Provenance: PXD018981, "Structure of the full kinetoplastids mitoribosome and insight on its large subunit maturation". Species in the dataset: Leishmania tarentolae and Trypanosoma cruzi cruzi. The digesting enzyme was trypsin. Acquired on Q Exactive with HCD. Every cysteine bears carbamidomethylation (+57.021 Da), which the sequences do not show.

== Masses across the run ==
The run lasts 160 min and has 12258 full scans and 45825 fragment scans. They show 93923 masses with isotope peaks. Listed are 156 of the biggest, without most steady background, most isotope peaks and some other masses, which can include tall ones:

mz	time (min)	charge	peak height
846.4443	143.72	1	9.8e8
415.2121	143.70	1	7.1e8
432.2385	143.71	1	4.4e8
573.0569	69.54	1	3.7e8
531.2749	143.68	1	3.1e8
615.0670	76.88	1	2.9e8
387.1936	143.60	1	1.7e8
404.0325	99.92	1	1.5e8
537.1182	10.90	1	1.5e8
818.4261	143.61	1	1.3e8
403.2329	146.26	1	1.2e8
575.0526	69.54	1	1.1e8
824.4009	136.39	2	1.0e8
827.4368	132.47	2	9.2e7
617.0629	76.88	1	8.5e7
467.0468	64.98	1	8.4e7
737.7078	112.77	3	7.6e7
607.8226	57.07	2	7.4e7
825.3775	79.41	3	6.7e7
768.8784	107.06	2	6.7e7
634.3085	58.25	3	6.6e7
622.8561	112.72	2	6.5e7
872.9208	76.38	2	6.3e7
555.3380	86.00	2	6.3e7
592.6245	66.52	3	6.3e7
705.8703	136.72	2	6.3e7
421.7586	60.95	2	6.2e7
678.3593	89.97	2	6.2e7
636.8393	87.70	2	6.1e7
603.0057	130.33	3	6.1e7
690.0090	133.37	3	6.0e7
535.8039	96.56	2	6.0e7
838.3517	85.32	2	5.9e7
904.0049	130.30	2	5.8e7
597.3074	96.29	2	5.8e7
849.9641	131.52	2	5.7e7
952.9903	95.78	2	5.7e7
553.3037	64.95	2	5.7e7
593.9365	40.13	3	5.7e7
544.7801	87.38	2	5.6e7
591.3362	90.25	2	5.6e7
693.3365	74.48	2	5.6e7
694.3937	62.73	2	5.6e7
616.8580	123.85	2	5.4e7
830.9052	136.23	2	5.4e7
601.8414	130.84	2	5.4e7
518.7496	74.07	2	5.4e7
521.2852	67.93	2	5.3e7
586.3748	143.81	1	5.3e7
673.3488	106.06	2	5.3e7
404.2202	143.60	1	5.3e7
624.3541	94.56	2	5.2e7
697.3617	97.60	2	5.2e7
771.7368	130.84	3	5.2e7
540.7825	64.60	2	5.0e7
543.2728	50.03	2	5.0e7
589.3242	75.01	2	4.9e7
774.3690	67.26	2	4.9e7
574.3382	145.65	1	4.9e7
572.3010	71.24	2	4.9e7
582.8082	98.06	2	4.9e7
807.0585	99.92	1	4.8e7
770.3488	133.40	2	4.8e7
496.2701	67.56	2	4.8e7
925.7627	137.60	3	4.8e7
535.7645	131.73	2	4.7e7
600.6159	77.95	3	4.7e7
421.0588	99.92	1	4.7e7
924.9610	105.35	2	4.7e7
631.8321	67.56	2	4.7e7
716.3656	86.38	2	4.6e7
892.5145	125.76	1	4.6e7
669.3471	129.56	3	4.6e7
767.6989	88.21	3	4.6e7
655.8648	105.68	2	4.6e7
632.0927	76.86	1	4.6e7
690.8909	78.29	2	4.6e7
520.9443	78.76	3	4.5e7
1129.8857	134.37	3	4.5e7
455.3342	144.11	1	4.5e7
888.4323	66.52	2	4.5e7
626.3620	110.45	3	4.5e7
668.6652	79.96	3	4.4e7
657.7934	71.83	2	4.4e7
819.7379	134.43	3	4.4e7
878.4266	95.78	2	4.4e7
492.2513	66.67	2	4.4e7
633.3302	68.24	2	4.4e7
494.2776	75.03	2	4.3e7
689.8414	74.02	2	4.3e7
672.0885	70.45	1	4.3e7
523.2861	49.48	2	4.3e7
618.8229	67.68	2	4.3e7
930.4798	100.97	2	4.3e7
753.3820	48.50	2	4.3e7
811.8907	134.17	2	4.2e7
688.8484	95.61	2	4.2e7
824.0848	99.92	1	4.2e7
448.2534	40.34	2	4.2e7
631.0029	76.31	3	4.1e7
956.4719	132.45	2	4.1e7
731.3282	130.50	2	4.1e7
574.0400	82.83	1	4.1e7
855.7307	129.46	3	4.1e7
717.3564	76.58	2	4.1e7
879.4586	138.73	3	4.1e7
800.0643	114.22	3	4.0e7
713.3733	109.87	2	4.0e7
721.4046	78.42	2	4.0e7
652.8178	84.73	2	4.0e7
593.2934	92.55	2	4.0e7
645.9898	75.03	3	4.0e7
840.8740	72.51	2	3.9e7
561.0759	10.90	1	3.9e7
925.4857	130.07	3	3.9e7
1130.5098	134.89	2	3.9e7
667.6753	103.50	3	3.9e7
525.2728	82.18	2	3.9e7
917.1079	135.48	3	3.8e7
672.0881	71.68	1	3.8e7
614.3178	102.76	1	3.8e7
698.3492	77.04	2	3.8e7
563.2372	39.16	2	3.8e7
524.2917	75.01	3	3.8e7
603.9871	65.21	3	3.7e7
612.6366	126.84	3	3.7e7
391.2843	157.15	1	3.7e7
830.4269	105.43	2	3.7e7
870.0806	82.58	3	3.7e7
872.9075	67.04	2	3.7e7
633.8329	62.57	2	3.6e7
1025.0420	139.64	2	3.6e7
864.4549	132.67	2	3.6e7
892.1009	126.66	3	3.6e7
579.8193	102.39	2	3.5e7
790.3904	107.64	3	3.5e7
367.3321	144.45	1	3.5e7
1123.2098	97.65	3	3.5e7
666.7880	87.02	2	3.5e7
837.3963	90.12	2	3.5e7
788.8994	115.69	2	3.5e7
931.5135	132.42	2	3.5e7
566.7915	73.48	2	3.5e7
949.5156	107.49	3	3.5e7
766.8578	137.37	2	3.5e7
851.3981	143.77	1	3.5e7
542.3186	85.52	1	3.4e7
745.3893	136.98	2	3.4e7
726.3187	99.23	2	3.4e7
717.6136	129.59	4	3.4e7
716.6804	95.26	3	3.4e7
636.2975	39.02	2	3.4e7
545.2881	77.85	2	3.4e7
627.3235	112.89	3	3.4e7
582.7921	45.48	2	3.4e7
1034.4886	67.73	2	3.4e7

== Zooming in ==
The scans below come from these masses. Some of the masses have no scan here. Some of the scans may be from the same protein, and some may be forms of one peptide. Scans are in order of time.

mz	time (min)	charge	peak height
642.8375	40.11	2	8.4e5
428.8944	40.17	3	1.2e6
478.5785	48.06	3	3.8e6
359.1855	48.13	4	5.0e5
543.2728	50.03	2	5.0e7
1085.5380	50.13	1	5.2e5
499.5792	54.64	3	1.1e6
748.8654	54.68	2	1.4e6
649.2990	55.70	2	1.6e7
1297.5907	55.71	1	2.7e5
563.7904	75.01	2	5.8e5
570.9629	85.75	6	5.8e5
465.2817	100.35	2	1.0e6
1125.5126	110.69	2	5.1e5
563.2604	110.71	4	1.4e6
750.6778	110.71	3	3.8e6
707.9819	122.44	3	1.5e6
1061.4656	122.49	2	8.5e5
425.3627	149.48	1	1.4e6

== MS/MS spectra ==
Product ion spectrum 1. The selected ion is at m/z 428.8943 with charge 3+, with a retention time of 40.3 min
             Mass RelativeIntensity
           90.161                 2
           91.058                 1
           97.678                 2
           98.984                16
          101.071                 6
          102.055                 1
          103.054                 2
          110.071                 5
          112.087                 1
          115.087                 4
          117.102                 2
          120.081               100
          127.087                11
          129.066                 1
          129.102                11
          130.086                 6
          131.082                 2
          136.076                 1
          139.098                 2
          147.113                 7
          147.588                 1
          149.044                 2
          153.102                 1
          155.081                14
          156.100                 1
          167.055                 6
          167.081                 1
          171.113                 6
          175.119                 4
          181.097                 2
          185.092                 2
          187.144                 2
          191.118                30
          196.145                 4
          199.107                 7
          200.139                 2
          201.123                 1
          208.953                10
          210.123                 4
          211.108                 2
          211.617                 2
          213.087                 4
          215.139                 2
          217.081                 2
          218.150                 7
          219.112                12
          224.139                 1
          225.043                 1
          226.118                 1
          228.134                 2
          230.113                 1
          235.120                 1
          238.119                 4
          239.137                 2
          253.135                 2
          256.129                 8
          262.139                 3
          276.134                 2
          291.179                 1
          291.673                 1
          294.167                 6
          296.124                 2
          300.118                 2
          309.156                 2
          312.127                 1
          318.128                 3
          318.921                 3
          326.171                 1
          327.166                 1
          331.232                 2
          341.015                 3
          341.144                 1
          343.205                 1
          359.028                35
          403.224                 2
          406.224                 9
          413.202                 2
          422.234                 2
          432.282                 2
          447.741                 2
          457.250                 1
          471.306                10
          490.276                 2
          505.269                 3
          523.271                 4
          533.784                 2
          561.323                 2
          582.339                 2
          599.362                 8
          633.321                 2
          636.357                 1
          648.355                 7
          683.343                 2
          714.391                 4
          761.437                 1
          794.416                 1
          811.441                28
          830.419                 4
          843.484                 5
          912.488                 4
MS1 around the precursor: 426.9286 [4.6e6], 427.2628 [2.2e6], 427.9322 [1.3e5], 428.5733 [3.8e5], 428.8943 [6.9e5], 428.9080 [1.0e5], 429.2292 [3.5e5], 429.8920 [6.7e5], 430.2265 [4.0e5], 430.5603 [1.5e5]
Proposed peptide: FAGPTPDQPRAK
Confidence: 0.99
Source protein: 30s ribosomal protein S17-like protein (LtaPh_3538600, A0A640KTH7)
Annotated peaks: [(120.081, "imm(F)"), (191.118, "a2"), (811.441, "y7"), (155.081, "int(GP)"), (219.112, "b2"), (127.087, "int(GP-28)"), (129.102, "y1-18"), (471.306, "y4"), (406.224, "y7(2+)"), (599.362, "y5"), (256.129, "int(GPT)"), (147.113, "y1"), (218.150, "y2"), (199.107, "int(PT)"), (130.086, "y1-17"), (101.071, "imm(Q)"), (171.113, "int(PT-28)"), (912.488, "y8"), (213.087, "int(PD)"), (714.391, "y6"), (238.119, "int(GPT-18)"), (505.269, "y9(2+)"), (447.741, "y8-18(2+)"), (181.097, "int(PT-18)"), (276.134, "b3"), (185.092, "int(PD-28)"), (582.339, "y5-17"), (200.139, "y2-18"), (533.784, "y10(2+)"), (327.166, "int(AGPT)"), (226.118, "int(QP)"), (341.144, "int(PDQ)"), (129.066, "int(AG)"), (794.416, "y7-17"), (201.123, "y2-17"), (112.087, "imm(R-17)"), (291.673, "y5-17(2+)")]
Further peaks fit a co-eluting peptide: RHQTLSETLAK/3 at m/z 428.57, with b2 294.167, y3 331.232, y4 432.282, b4 523.271, y5 561.323, b5 636.357, y6 648.355, y7 761.437

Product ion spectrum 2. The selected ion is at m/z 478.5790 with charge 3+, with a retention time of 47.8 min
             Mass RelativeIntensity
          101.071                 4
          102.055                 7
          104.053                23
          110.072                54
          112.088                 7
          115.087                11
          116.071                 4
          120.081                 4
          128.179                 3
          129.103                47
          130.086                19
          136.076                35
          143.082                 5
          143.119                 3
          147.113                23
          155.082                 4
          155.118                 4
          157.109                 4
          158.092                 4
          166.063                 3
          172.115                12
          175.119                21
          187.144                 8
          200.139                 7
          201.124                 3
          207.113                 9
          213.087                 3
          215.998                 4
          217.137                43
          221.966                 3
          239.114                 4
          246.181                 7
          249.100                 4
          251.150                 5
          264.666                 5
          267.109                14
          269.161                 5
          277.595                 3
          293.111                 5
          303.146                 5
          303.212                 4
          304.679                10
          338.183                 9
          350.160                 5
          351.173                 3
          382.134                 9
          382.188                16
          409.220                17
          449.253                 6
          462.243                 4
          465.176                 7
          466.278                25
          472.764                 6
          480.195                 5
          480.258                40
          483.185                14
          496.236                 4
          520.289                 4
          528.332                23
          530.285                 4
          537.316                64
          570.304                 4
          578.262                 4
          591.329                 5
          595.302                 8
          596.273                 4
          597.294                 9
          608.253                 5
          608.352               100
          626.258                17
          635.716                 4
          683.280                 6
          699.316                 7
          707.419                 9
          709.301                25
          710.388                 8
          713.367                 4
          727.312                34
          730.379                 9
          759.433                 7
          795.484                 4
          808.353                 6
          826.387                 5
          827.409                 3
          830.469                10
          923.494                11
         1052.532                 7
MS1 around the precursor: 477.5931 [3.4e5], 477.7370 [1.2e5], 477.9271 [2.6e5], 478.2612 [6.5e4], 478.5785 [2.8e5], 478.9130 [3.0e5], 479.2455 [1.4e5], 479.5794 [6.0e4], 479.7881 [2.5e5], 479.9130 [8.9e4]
Proposed peptide: LDEM(ox)LHAAAPPPR
Confidence: 0.90
Source protein: Transmembrane protein (LtaPh_3507500, A0A640KTG8)
Annotated peaks: [(608.352, "y6"), (537.316, "y5"), (110.072, "imm(H)"), (466.278, "y4"), (104.053, "imm(M)"), (175.119, "y1"), (304.679, "y6(2+)"), (112.088, "imm(R-17)"), (102.055, "imm(E)"), (449.253, "y4-17"), (591.329, "y6-17"), (269.161, "y5(2+)"), (157.109, "y1-18"), (158.092, "y1-17"), (520.289, "y5-17"), (201.124, "a2")]

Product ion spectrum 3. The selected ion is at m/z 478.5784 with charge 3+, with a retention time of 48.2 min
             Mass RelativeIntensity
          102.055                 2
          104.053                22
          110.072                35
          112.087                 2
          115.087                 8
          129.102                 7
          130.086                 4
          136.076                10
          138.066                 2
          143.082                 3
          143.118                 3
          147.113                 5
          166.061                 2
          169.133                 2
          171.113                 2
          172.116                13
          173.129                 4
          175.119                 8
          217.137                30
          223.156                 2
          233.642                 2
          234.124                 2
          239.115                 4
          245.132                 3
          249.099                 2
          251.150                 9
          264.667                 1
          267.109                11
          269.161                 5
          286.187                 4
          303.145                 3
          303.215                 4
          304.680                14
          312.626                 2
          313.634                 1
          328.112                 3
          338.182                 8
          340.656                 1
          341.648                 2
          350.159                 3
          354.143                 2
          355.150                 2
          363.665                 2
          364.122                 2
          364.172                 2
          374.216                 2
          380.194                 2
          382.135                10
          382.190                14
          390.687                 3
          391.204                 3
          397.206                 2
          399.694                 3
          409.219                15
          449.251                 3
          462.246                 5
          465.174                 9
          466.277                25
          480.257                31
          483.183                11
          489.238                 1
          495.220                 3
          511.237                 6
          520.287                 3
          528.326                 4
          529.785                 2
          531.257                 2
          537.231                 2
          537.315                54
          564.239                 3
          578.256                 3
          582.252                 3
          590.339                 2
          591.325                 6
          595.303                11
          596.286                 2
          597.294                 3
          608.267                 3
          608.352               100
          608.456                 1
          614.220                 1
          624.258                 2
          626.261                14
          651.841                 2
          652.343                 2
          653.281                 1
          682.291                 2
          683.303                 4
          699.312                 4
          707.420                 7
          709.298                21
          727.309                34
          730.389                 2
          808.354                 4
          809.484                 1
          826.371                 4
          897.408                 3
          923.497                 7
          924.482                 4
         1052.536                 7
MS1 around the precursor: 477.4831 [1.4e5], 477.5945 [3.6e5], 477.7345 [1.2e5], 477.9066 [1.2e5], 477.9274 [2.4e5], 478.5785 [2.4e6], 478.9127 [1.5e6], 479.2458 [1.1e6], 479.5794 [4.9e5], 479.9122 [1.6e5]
The same precursor as scan 2 and at about the same time. The peaks in common include scan 2's y1, y4, y5, y5(2+), y6 and y6(2+).
Proposed peptide: LDEM(ox)LHAAAPPPR
Confidence: 0.90
Source protein: Transmembrane protein (LtaPh_3507500, A0A640KTG8)
Annotated peaks: [(608.352, "y6"), (537.315, "y5"), (110.072, "imm(H)"), (466.277, "y4"), (104.053, "imm(M)"), (304.680, "y6(2+)"), (175.119, "y1"), (591.325, "y6-17"), (269.161, "y5(2+)"), (826.371, "b7"), (449.251, "y4-17"), (520.287, "y5-17"), (897.408, "b8"), (112.087, "imm(R-17)"), (233.642, "y4(2+)"), (102.055, "imm(E)")]

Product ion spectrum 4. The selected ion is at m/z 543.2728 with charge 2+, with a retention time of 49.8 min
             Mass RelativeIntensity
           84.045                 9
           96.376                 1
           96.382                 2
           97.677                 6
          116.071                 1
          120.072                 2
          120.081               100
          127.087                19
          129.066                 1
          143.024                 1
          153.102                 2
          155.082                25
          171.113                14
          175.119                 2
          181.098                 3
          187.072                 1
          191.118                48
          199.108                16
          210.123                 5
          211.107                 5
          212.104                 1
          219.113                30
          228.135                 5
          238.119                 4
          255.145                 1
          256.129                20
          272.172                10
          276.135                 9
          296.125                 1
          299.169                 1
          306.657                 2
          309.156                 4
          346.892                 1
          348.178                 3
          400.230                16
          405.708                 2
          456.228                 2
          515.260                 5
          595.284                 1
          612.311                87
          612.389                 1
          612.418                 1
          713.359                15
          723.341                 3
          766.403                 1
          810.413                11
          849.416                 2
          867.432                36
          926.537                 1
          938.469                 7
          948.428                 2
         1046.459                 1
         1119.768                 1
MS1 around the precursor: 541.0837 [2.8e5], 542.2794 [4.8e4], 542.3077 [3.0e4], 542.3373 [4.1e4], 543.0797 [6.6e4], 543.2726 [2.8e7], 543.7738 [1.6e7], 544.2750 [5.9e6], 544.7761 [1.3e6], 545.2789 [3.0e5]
Compared with scan 1, this peptide measures about 199.13 Da lighter. Shared peaks include scan 1's b2 and b3. Moved by the same mass, divided by the ion's charge: scan 1's y4 to 272.172 (y2 here), y5 to 400.230 (y3 here), y6 to 515.260 (y4 here), y7 to 612.311 (y5 here), y7(2+) to 306.657 (y5(2+) here).
Proposed peptide: FAGPTPDQPR
Confidence: 0.99
Source protein: 30s ribosomal protein S17-like protein (LtaPh_3538600, A0A640KTH7)
Annotated peaks: [(120.081, "imm(F)"), (612.311, "y5"), (191.118, "a2"), (867.432, "y8"), (219.113, "b2"), (155.082, "int(GP)"), (256.129, "int(GPT)"), (127.087, "int(GP-28)"), (400.230, "y3"), (199.108, "int(PT)"), (713.359, "y6"), (171.113, "int(PT-28)"), (810.413, "y7"), (272.172, "y2"), (84.045, "imm(Q-17)"), (276.135, "b3"), (938.469, "y9"), (515.260, "y4"), (238.119, "int(GPT-18)"), (181.098, "int(PT-18)"), (348.178, "y6-18(2+)"), (175.119, "y1"), (456.228, "b5-18"), (849.416, "y8-18"), (306.657, "y5(2+)"), (405.708, "y7(2+)"), (595.284, "y5-17"), (255.145, "y2-17"), (129.066, "int(AG)")]

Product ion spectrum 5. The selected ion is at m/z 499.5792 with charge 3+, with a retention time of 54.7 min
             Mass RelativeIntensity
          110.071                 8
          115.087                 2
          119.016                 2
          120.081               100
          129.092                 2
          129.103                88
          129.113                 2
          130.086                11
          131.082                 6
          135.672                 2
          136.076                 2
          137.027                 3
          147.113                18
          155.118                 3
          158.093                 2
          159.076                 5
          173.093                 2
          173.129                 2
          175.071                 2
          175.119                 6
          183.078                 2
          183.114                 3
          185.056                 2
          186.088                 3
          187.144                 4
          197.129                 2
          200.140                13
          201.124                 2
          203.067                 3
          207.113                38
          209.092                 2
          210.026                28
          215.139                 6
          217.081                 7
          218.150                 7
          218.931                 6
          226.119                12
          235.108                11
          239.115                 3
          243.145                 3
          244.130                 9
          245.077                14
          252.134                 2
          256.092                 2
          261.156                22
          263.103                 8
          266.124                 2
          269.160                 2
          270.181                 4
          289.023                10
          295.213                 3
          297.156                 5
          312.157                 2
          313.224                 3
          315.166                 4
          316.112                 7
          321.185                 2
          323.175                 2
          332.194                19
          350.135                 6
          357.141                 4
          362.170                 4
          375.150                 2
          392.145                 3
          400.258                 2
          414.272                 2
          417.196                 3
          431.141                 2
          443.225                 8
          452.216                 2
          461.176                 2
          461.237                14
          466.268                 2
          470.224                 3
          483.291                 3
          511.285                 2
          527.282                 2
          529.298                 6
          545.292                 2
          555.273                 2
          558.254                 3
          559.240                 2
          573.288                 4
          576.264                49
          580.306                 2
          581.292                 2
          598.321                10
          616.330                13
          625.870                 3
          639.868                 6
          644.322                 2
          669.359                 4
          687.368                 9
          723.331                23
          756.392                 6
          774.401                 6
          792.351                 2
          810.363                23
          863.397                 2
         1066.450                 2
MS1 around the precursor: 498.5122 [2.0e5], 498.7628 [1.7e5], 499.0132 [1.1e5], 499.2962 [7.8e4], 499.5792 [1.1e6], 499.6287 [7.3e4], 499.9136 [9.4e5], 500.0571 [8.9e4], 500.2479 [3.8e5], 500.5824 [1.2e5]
Proposed peptide: AKLTDSASFDEANK
Confidence: 0.99
Source protein: 30s ribosomal protein S17-like protein (LtaPh_3538600, A0A640KTH7)
Annotated peaks: [(120.081, "imm(F)"), (129.103, "y1-18"), (576.264, "y5"), (207.113, "int(SF-28)"), (810.363, "y7"), (723.331, "y6"), (261.156, "y2"), (332.194, "y3"), (147.113, "y1"), (461.237, "y4"), (245.077, "int(DE)"), (200.140, "b2"), (616.330, "b6"), (235.108, "int(SF)"), (130.086, "y1-17"), (598.321, "b6-18"), (244.130, "y2-17"), (687.368, "b7"), (263.103, "int(FD)"), (443.225, "y4-18"), (316.112, "int(DEA)"), (217.081, "int(TD)"), (756.392, "b8-18"), (350.135, "int(SFD)"), (131.082, "y2(2+)"), (215.139, "int(LT)"), (529.298, "b5"), (774.401, "b8"), (159.076, "int(SA)"), (315.166, "y3-17"), (187.144, "int(LT-28)"), (362.170, "y6(2+)"), (669.359, "b7-18"), (313.224, "b3"), (392.145, "int(FDE)"), (295.213, "b3-18"), (203.067, "int(DS)"), (243.145, "y2-18"), (558.254, "y5-18"), (417.196, "int(LTDS)"), (183.114, "b2-17"), (186.088, "int(AN)"), (792.351, "y7-18"), (511.285, "b5-18"), (375.150, "int(TDSA)"), (185.056, "int(DS-18)"), (863.397, "y8-18"), (158.093, "int(AN-28)"), (559.240, "y5-17"), (197.129, "int(LT-18)"), (175.071, "int(DS-28)"), (414.272, "b4")]

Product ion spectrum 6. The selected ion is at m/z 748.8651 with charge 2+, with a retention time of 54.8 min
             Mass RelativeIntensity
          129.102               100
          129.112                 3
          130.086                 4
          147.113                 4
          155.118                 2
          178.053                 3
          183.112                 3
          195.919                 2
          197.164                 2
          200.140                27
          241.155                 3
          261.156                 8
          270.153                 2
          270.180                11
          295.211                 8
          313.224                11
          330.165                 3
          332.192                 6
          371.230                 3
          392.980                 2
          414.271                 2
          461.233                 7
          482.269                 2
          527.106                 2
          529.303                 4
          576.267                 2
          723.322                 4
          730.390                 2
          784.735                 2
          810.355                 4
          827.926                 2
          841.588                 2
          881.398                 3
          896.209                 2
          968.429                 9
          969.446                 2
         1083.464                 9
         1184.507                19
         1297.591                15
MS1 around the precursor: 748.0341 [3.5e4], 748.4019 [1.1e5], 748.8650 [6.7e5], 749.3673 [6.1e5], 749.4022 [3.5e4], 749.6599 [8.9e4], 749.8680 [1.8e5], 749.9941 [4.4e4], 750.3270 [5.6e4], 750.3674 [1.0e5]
Same neutral mass as scan 5, at another charge and at about the same time. Recurring here: scan 5's b5, y1, y2, y3, y4, y5, y6 and y7.
Proposed peptide: AKLTDSASFDEANK
Confidence: 0.99
Source protein: 30s ribosomal protein S17-like protein (LtaPh_3538600, A0A640KTH7)
Annotated peaks: [(129.102, "y1-18"), (200.140, "b2"), (1184.507, "y11"), (1297.591, "y12"), (313.224, "b3"), (1083.464, "y10"), (968.429, "y9"), (261.156, "y2"), (295.211, "b3-18"), (461.233, "y4"), (332.192, "y3"), (130.086, "y1-17"), (147.113, "y1"), (723.322, "y6"), (529.303, "b5"), (810.355, "y7"), (881.398, "y8"), (330.165, "int(LTD)"), (183.112, "b2-17"), (576.267, "y5"), (414.271, "b4")]

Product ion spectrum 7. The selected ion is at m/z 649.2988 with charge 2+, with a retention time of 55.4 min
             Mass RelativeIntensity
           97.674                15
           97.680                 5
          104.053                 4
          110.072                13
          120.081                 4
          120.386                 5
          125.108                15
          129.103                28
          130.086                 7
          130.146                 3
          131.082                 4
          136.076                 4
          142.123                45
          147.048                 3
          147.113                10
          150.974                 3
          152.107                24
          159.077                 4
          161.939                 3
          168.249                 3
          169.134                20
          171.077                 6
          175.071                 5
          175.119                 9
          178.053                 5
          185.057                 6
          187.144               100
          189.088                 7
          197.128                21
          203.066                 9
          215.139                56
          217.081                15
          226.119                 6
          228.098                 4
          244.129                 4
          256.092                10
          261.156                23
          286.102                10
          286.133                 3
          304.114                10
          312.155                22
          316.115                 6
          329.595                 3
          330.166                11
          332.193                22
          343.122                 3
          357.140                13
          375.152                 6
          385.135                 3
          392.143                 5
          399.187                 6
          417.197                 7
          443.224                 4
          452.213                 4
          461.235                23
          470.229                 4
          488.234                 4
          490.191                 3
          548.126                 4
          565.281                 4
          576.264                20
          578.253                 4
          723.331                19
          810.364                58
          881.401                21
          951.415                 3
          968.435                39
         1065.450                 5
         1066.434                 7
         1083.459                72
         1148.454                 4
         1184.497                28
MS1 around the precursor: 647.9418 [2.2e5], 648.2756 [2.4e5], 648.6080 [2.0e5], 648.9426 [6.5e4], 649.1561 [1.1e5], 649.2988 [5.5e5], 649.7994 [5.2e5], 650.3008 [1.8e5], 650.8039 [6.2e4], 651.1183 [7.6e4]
Relative to scan 6, the neutral mass is about 199.13 Da lighter. Shared peaks include that scan's y4, y5, y6, y7, y8, y9, y10 and y11. Shifted by that mass: scan 6's b4 to 215.139 (b2 here), b5 to 330.166 (b3 here).
Proposed peptide: LTDSASFDEANK
Confidence: 0.99
Source protein: 30s ribosomal protein S17-like protein (LtaPh_3538600, A0A640KTH7)
Annotated peaks: [(187.144, "a2"), (1083.459, "y10"), (810.364, "y7"), (215.139, "b2"), (968.435, "y9"), (129.103, "y1-18"), (1184.497, "y11"), (461.235, "y4"), (261.156, "y2"), (332.193, "y3"), (312.155, "b3-18"), (197.128, "b2-18"), (881.401, "y8"), (576.264, "y5"), (723.331, "y6"), (217.081, "int(TD)"), (330.166, "b3"), (286.102, "int(TDS-18)"), (147.113, "y1"), (304.114, "int(TDS)"), (203.066, "int(DS)"), (130.086, "y1-17"), (1066.434, "y10-17"), (417.197, "b4"), (189.088, "int(TD-28)"), (375.152, "int(TDSA)"), (185.057, "int(DS-18)"), (316.115, "int(DEA)"), (399.187, "b4-18"), (1065.450, "y10-18"), (392.143, "int(FDE)"), (175.071, "int(DS-28)"), (443.224, "y4-18"), (244.129, "y2-17"), (488.234, "b5"), (470.229, "b5-18"), (120.081, "imm(F)"), (159.077, "int(SA)"), (131.082, "int(SA-28)"), (951.415, "y9-17")]

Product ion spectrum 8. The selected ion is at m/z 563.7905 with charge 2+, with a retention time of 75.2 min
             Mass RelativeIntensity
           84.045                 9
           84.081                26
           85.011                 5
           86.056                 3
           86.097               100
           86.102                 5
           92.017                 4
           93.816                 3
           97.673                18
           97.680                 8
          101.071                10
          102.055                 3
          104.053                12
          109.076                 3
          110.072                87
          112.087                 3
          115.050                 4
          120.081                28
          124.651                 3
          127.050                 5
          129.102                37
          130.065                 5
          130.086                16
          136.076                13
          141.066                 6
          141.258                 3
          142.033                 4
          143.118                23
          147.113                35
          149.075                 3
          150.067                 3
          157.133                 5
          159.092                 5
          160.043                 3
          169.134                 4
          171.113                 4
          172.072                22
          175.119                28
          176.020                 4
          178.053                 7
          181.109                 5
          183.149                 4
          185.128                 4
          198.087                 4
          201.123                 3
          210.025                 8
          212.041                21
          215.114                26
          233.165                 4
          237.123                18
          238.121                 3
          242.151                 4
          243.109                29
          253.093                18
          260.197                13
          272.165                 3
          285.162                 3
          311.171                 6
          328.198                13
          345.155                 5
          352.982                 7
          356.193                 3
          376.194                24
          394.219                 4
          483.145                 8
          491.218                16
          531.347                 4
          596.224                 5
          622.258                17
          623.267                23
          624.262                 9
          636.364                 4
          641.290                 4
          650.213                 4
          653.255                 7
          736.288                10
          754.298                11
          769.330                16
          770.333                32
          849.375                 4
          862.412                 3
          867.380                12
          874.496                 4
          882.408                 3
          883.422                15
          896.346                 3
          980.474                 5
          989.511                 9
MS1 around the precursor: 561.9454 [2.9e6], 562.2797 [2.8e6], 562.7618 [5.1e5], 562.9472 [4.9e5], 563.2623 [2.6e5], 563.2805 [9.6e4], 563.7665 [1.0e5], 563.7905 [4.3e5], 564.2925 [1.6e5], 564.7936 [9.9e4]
Proposed peptide: HDDDIGTLLK
Confidence: 0.50
Also possible: HDDDLGTLLK (prob. 0.50)
Source protein: Histone H2A (LtaPh_2111041, A0A640KGB8)
Annotated peaks for the leading candidate: [(86.097, "imm(L/I)"), (110.072, "imm(H)"), (129.102, "y1-18"), (147.113, "y1"), (84.081, "imm(K-17)"), (253.093, "b2"), (130.086, "y1-17"), (260.197, "y2"), (867.380, "b8"), (754.298, "b7"), (736.288, "b7-18"), (989.511, "y9"), (483.145, "b4"), (653.255, "b6"), (980.474, "b9"), (596.224, "b5"), (849.375, "b8-18"), (531.347, "y5"), (874.496, "y8")]
Further peaks fit a co-eluting peptide: GGGALFMDGGSR/2 at m/z 562.76, with b2 115.050, b3 172.072, y1 175.119, b4 243.109, b5 356.193, y4 376.194, y5 491.218, y6 622.258, y7 769.330, y8 882.408

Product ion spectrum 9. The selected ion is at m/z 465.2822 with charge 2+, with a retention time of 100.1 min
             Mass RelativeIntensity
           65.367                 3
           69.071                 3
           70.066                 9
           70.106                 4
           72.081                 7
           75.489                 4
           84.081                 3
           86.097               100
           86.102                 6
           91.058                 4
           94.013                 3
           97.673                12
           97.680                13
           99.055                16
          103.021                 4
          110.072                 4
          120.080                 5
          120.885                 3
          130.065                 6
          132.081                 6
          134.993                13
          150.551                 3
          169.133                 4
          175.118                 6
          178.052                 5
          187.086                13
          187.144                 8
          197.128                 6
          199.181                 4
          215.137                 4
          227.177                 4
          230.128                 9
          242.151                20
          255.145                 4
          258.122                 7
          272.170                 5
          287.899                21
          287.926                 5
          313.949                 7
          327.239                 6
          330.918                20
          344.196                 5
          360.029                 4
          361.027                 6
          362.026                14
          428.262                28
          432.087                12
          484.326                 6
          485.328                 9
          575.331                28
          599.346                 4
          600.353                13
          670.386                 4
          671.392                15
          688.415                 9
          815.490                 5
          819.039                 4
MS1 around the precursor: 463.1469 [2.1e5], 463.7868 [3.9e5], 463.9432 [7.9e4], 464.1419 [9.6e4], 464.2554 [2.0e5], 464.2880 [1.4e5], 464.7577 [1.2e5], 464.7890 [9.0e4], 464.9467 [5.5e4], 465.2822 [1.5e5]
Proposed peptide: AGLIFPVGR
Confidence: 0.99
Source protein: Histone H2A (LtaPh_2111041, A0A640KGB8)
Annotated peaks: [(86.097, "imm(L/I)"), (428.262, "y4"), (575.331, "y5"), (242.151, "b3"), (671.392, "y6-17"), (70.066, "imm(P)"), (688.415, "y6"), (72.081, "imm(V)"), (197.128, "int(PV)"), (175.118, "y1"), (120.080, "imm(F)"), (344.196, "int(FPV)"), (199.181, "int(LI-28)"), (169.133, "int(PV-28)"), (227.177, "int(LI)")]

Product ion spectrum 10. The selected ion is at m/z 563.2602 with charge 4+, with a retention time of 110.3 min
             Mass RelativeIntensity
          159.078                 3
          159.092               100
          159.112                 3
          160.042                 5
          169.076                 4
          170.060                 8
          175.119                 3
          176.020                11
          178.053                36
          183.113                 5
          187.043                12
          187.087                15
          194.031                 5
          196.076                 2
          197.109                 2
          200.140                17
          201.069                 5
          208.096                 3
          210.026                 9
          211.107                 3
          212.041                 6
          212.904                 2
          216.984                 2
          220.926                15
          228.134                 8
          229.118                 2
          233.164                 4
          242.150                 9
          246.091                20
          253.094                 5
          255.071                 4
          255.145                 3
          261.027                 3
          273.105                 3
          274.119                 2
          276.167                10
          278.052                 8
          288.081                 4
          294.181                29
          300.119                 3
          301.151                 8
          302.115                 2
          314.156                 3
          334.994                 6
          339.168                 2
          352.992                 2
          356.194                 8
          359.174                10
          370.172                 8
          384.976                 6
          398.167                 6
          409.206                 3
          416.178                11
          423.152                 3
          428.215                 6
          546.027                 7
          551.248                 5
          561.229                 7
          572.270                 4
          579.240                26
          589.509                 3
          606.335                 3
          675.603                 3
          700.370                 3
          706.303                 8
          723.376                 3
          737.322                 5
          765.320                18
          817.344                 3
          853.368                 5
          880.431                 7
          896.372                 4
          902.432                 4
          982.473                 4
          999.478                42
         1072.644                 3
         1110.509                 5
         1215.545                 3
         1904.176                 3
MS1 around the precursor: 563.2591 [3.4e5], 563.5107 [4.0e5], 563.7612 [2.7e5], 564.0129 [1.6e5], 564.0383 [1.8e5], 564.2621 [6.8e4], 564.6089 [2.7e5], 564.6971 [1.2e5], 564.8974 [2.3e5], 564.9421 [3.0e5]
Proposed peptide: KGDDYWMNLQPSDKYDFK
Confidence: 0.99
Source protein: 30s ribosomal protein S17-like protein (LtaPh_3538600, A0A640KTH7)
Annotated peaks: [(159.092, "imm(W)"), (999.478, "y8"), (294.181, "y2"), (579.240, "b5"), (246.091, "int(MN)"), (765.320, "b6"), (200.140, "int(NL-28)"), (416.178, "b4"), (359.174, "int(MNL)"), (242.150, "int(LQ)"), (301.151, "b3"), (356.194, "int(NLQ)"), (706.303, "int(PSDKYD)"), (228.134, "int(NL)"), (561.229, "b5-18"), (428.215, "int(PSDK)"), (398.167, "b4-18"), (551.248, "a5"), (1110.509, "y9-17"), (737.322, "a6"), (288.081, "int(GDD)"), (572.270, "y4"), (896.372, "b7"), (902.432, "y7"), (409.206, "y3"), (300.119, "int(PSD)"), (700.370, "y5")]

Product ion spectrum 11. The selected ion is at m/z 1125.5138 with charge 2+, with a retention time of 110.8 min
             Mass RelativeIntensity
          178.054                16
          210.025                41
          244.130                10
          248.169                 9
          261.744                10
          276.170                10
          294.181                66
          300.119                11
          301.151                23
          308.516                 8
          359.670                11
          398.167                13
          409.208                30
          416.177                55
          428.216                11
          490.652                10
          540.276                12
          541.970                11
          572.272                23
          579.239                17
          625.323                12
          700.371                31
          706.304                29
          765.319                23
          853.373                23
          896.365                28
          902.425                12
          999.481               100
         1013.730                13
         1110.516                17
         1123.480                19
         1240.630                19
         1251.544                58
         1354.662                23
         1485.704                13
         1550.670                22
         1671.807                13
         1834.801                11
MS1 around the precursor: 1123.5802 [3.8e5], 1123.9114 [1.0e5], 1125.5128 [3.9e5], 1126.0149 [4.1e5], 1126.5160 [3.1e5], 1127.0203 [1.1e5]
The same neutral mass as scan 10, in a different charge state and at about the same time. Recurring here: that scan's b6, b7, y2, y3, y4, y5, y7 and y8.
Proposed peptide: KGDDYWMNLQPSDKYDFK
Confidence: 0.99
Source protein: 30s ribosomal protein S17-like protein (LtaPh_3538600, A0A640KTH7)
Annotated peaks: [(999.481, "y8"), (294.181, "y2"), (1251.544, "b10"), (416.177, "b4"), (700.371, "y5"), (409.208, "y3"), (706.304, "int(PSDKYD)"), (896.365, "b7"), (1354.662, "y11"), (572.272, "y4"), (301.151, "b3"), (765.319, "b6"), (1550.670, "b13"), (1240.630, "y10"), (1123.480, "b9"), (579.239, "b5"), (1110.516, "y9-17"), (398.167, "b4-18"), (1485.704, "y12"), (1671.807, "y13"), (902.425, "y7"), (300.119, "int(PSD)"), (428.216, "int(PSDK)"), (244.130, "int(DK)"), (276.170, "y2-18")]

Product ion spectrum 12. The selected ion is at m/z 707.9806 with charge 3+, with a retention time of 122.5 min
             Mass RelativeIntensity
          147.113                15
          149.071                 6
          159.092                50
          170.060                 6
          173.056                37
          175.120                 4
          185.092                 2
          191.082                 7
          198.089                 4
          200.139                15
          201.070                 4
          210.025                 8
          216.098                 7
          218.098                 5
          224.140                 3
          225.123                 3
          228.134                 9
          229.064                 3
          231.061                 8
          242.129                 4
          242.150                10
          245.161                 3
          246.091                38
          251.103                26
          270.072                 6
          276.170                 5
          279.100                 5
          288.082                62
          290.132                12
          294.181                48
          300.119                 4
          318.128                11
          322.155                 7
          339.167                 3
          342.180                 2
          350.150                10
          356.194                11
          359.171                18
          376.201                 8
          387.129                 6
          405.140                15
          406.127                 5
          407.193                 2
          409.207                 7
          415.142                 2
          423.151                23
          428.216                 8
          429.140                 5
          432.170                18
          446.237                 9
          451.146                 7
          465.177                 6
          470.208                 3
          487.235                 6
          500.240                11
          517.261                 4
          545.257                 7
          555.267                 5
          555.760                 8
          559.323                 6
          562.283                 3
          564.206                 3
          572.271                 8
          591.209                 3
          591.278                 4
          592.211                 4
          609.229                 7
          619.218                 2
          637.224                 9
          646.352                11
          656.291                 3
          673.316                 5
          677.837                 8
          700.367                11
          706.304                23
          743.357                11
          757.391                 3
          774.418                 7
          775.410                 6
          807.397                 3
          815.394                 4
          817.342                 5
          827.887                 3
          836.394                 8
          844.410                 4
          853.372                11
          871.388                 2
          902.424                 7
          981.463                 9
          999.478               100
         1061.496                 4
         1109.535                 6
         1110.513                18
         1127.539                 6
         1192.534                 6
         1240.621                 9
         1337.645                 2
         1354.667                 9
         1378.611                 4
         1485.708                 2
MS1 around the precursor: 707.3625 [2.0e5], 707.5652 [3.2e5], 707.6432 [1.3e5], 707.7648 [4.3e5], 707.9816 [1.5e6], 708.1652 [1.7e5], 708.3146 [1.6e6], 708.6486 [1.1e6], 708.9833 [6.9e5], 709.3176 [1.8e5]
Relative to scan 10, this peptide measures about 128.09 Da lighter. The peaks in common include that scan's y2, y3, y4, y5, y7 and y8. Moved by the same mass: that scan's b3 to 173.056 (b2 here), b4 to 288.082 (b3 here), b5 to 451.146 (b4 here), b6 to 637.224 (b5 here).
Proposed peptide: GDDYWMNLQPSDKYDFK
Confidence: 0.99
Source protein: 30s ribosomal protein S17-like protein (LtaPh_3538600, A0A640KTH7)
Annotated peaks: [(999.478, "y8"), (288.082, "b3"), (159.092, "imm(W)"), (294.181, "y2"), (246.091, "int(MN)"), (173.056, "b2"), (251.103, "int(DY-28)"), (706.304, "int(PSDKYD)"), (423.151, "a4"), (1110.513, "y9-17"), (432.170, "int(WMN)"), (200.139, "int(NL-28)"), (147.113, "y1"), (290.132, "int(WM-28)"), (743.357, "y12(2+)"), (700.367, "y5"), (500.240, "y8(2+)"), (318.128, "int(WM)"), (356.194, "int(NLQ)"), (350.150, "int(YW)"), (242.150, "int(LQ)"), (981.463, "y8-18"), (228.134, "int(NL)"), (637.224, "b5"), (1354.667, "y11"), (1240.621, "y10"), (428.216, "int(PSDK)"), (572.271, "y4"), (836.394, "y13(2+)"), (231.061, "int(DD)"), (677.837, "y11(2+)"), (555.760, "y9-17(2+)"), (609.229, "a5"), (409.207, "y3"), (451.146, "b4"), (545.257, "int(WMNL)"), (902.424, "y7"), (322.155, "int(YW-28)"), (270.072, "b3-18"), (465.177, "int(DYW)"), (1127.539, "y9"), (1109.535, "y9-18"), (487.235, "int(MNLQ)"), (555.267, "y9-18(2+)"), (276.170, "y2-18"), (279.100, "int(DY)"), (591.278, "int(PSDKY)"), (815.394, "y6"), (300.119, "int(PSD)"), (827.887, "y13-17(2+)"), (1485.708, "y12"), (619.218, "b5-18"), (185.092, "int(PS)"), (1337.645, "y11-17"), (407.193, "int(DKY)")]

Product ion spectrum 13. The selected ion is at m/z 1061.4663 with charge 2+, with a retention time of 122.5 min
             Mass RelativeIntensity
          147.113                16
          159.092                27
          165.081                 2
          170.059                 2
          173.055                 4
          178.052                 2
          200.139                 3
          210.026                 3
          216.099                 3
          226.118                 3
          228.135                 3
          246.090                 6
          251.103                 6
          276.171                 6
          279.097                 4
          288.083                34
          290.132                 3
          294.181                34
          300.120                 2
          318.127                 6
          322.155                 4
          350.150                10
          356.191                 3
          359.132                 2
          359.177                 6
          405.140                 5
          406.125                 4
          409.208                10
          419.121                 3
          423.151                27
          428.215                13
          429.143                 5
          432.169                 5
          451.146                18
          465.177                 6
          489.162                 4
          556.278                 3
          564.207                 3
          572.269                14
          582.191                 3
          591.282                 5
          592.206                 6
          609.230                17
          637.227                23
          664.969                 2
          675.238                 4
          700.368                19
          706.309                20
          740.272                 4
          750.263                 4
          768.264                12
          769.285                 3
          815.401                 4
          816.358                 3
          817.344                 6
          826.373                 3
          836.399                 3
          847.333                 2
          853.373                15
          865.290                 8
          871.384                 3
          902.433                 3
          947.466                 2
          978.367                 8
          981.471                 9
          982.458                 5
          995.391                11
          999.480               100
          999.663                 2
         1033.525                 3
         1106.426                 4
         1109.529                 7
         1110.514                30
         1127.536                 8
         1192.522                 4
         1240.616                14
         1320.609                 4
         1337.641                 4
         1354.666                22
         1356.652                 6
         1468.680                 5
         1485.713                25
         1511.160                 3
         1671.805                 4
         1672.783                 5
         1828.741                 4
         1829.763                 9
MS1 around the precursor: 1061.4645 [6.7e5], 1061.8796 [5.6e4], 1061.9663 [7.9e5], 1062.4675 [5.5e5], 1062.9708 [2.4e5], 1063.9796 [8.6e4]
Same neutral mass as scan 12, in a different charge state and at about the same time. Recurring here: that scan's y6, y7, y8, y9, y10, y11, y12 and y13(2+).
Proposed peptide: GDDYWMNLQPSDKYDFK
Confidence: 0.99
Source protein: 30s ribosomal protein S17-like protein (LtaPh_3538600, A0A640KTH7)
Annotated peaks: [(999.480, "y8"), (288.083, "b3"), (294.181, "y2"), (1110.514, "y9-17"), (159.092, "imm(W)"), (423.151, "a4"), (1485.713, "y12"), (637.227, "b5"), (1354.666, "y11"), (706.309, "int(PSDKYD)"), (700.368, "y5"), (451.146, "b4"), (609.230, "a5"), (147.113, "y1"), (1240.616, "y10"), (572.269, "y4"), (428.215, "int(PSDK)"), (768.264, "b6"), (995.391, "b8"), (409.208, "y3"), (350.150, "int(YW)"), (981.471, "y8-18"), (865.290, "b7-17"), (978.367, "b8-17"), (1127.536, "y9"), (1109.529, "y9-18"), (465.177, "int(DYW)"), (246.090, "int(MN)"), (359.177, "int(MNL)"), (251.103, "int(DY-28)"), (318.127, "int(WM)"), (276.171, "y2-18"), (591.282, "int(PSDKY)"), (1468.680, "y12-17"), (432.169, "int(WMN)"), (982.458, "y8-17"), (279.097, "int(DY)"), (815.401, "y6"), (173.055, "b2"), (1106.426, "b9-17"), (1671.805, "y13"), (1337.641, "y11-17"), (1828.741, "b15"), (740.272, "a6"), (322.155, "int(YW-28)"), (750.263, "b6-18"), (290.132, "int(WM-28)"), (356.191, "int(NLQ)"), (902.433, "y7"), (228.135, "int(NL)"), (226.118, "int(QP)"), (200.139, "int(NL-28)"), (836.399, "y13(2+)"), (300.120, "int(PSD)")]

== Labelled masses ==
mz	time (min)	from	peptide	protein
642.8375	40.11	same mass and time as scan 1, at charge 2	FAGPTPDQPRAK	30s ribosomal protein S17-like protein (A0A640KTH7)
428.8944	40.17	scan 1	FAGPTPDQPRAK	30s ribosomal protein S17-like protein (A0A640KTH7)
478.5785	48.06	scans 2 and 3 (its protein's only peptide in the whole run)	LDEM(ox)LHAAAPPPR	Transmembrane protein (A0A640KTG8) (rests on one peptide)
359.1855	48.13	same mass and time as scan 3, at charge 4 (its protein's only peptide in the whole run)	LDEM(ox)LHAAAPPPR	Transmembrane protein (A0A640KTG8) (rests on one peptide)
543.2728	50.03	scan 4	FAGPTPDQPR	30s ribosomal protein S17-like protein (A0A640KTH7)
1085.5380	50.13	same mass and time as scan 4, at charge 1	FAGPTPDQPR	30s ribosomal protein S17-like protein (A0A640KTH7)
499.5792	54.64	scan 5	AKLTDSASFDEANK	30s ribosomal protein S17-like protein (A0A640KTH7)
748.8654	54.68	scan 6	AKLTDSASFDEANK	30s ribosomal protein S17-like protein (A0A640KTH7)
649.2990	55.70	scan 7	LTDSASFDEANK	30s ribosomal protein S17-like protein (A0A640KTH7)
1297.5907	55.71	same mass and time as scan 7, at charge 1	LTDSASFDEANK	30s ribosomal protein S17-like protein (A0A640KTH7)
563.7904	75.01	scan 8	HDDDIGTLLK (I or L uncertain)	Histone H2A (A0A640KGB8)
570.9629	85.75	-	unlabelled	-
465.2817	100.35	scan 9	AGLIFPVGR	Histone H2A (A0A640KGB8)
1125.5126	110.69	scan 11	KGDDYWMNLQPSDKYDFK	30s ribosomal protein S17-like protein (A0A640KTH7)
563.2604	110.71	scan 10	KGDDYWMNLQPSDKYDFK	30s ribosomal protein S17-like protein (A0A640KTH7)
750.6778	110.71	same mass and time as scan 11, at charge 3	KGDDYWMNLQPSDKYDFK	30s ribosomal protein S17-like protein (A0A640KTH7)
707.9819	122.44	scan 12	GDDYWMNLQPSDKYDFK	30s ribosomal protein S17-like protein (A0A640KTH7)
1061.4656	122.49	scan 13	GDDYWMNLQPSDKYDFK	30s ribosomal protein S17-like protein (A0A640KTH7)
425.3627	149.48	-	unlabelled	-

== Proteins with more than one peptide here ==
- Scans 1, 4, 5, 6, 7, 10, 11, 12 and 13: 6 peptides of 30s ribosomal protein S17-like protein (LtaPh_3538600, A0A640KTH7). These scans cover residues 224-247 and 289-306 of its 312 residues.
- Scans 8 and 9: 2 peptides of Histone H2A (LtaPh_2111041, A0A640KGB8). These scans cover residues 21-29 and 91-100 of its 132 residues.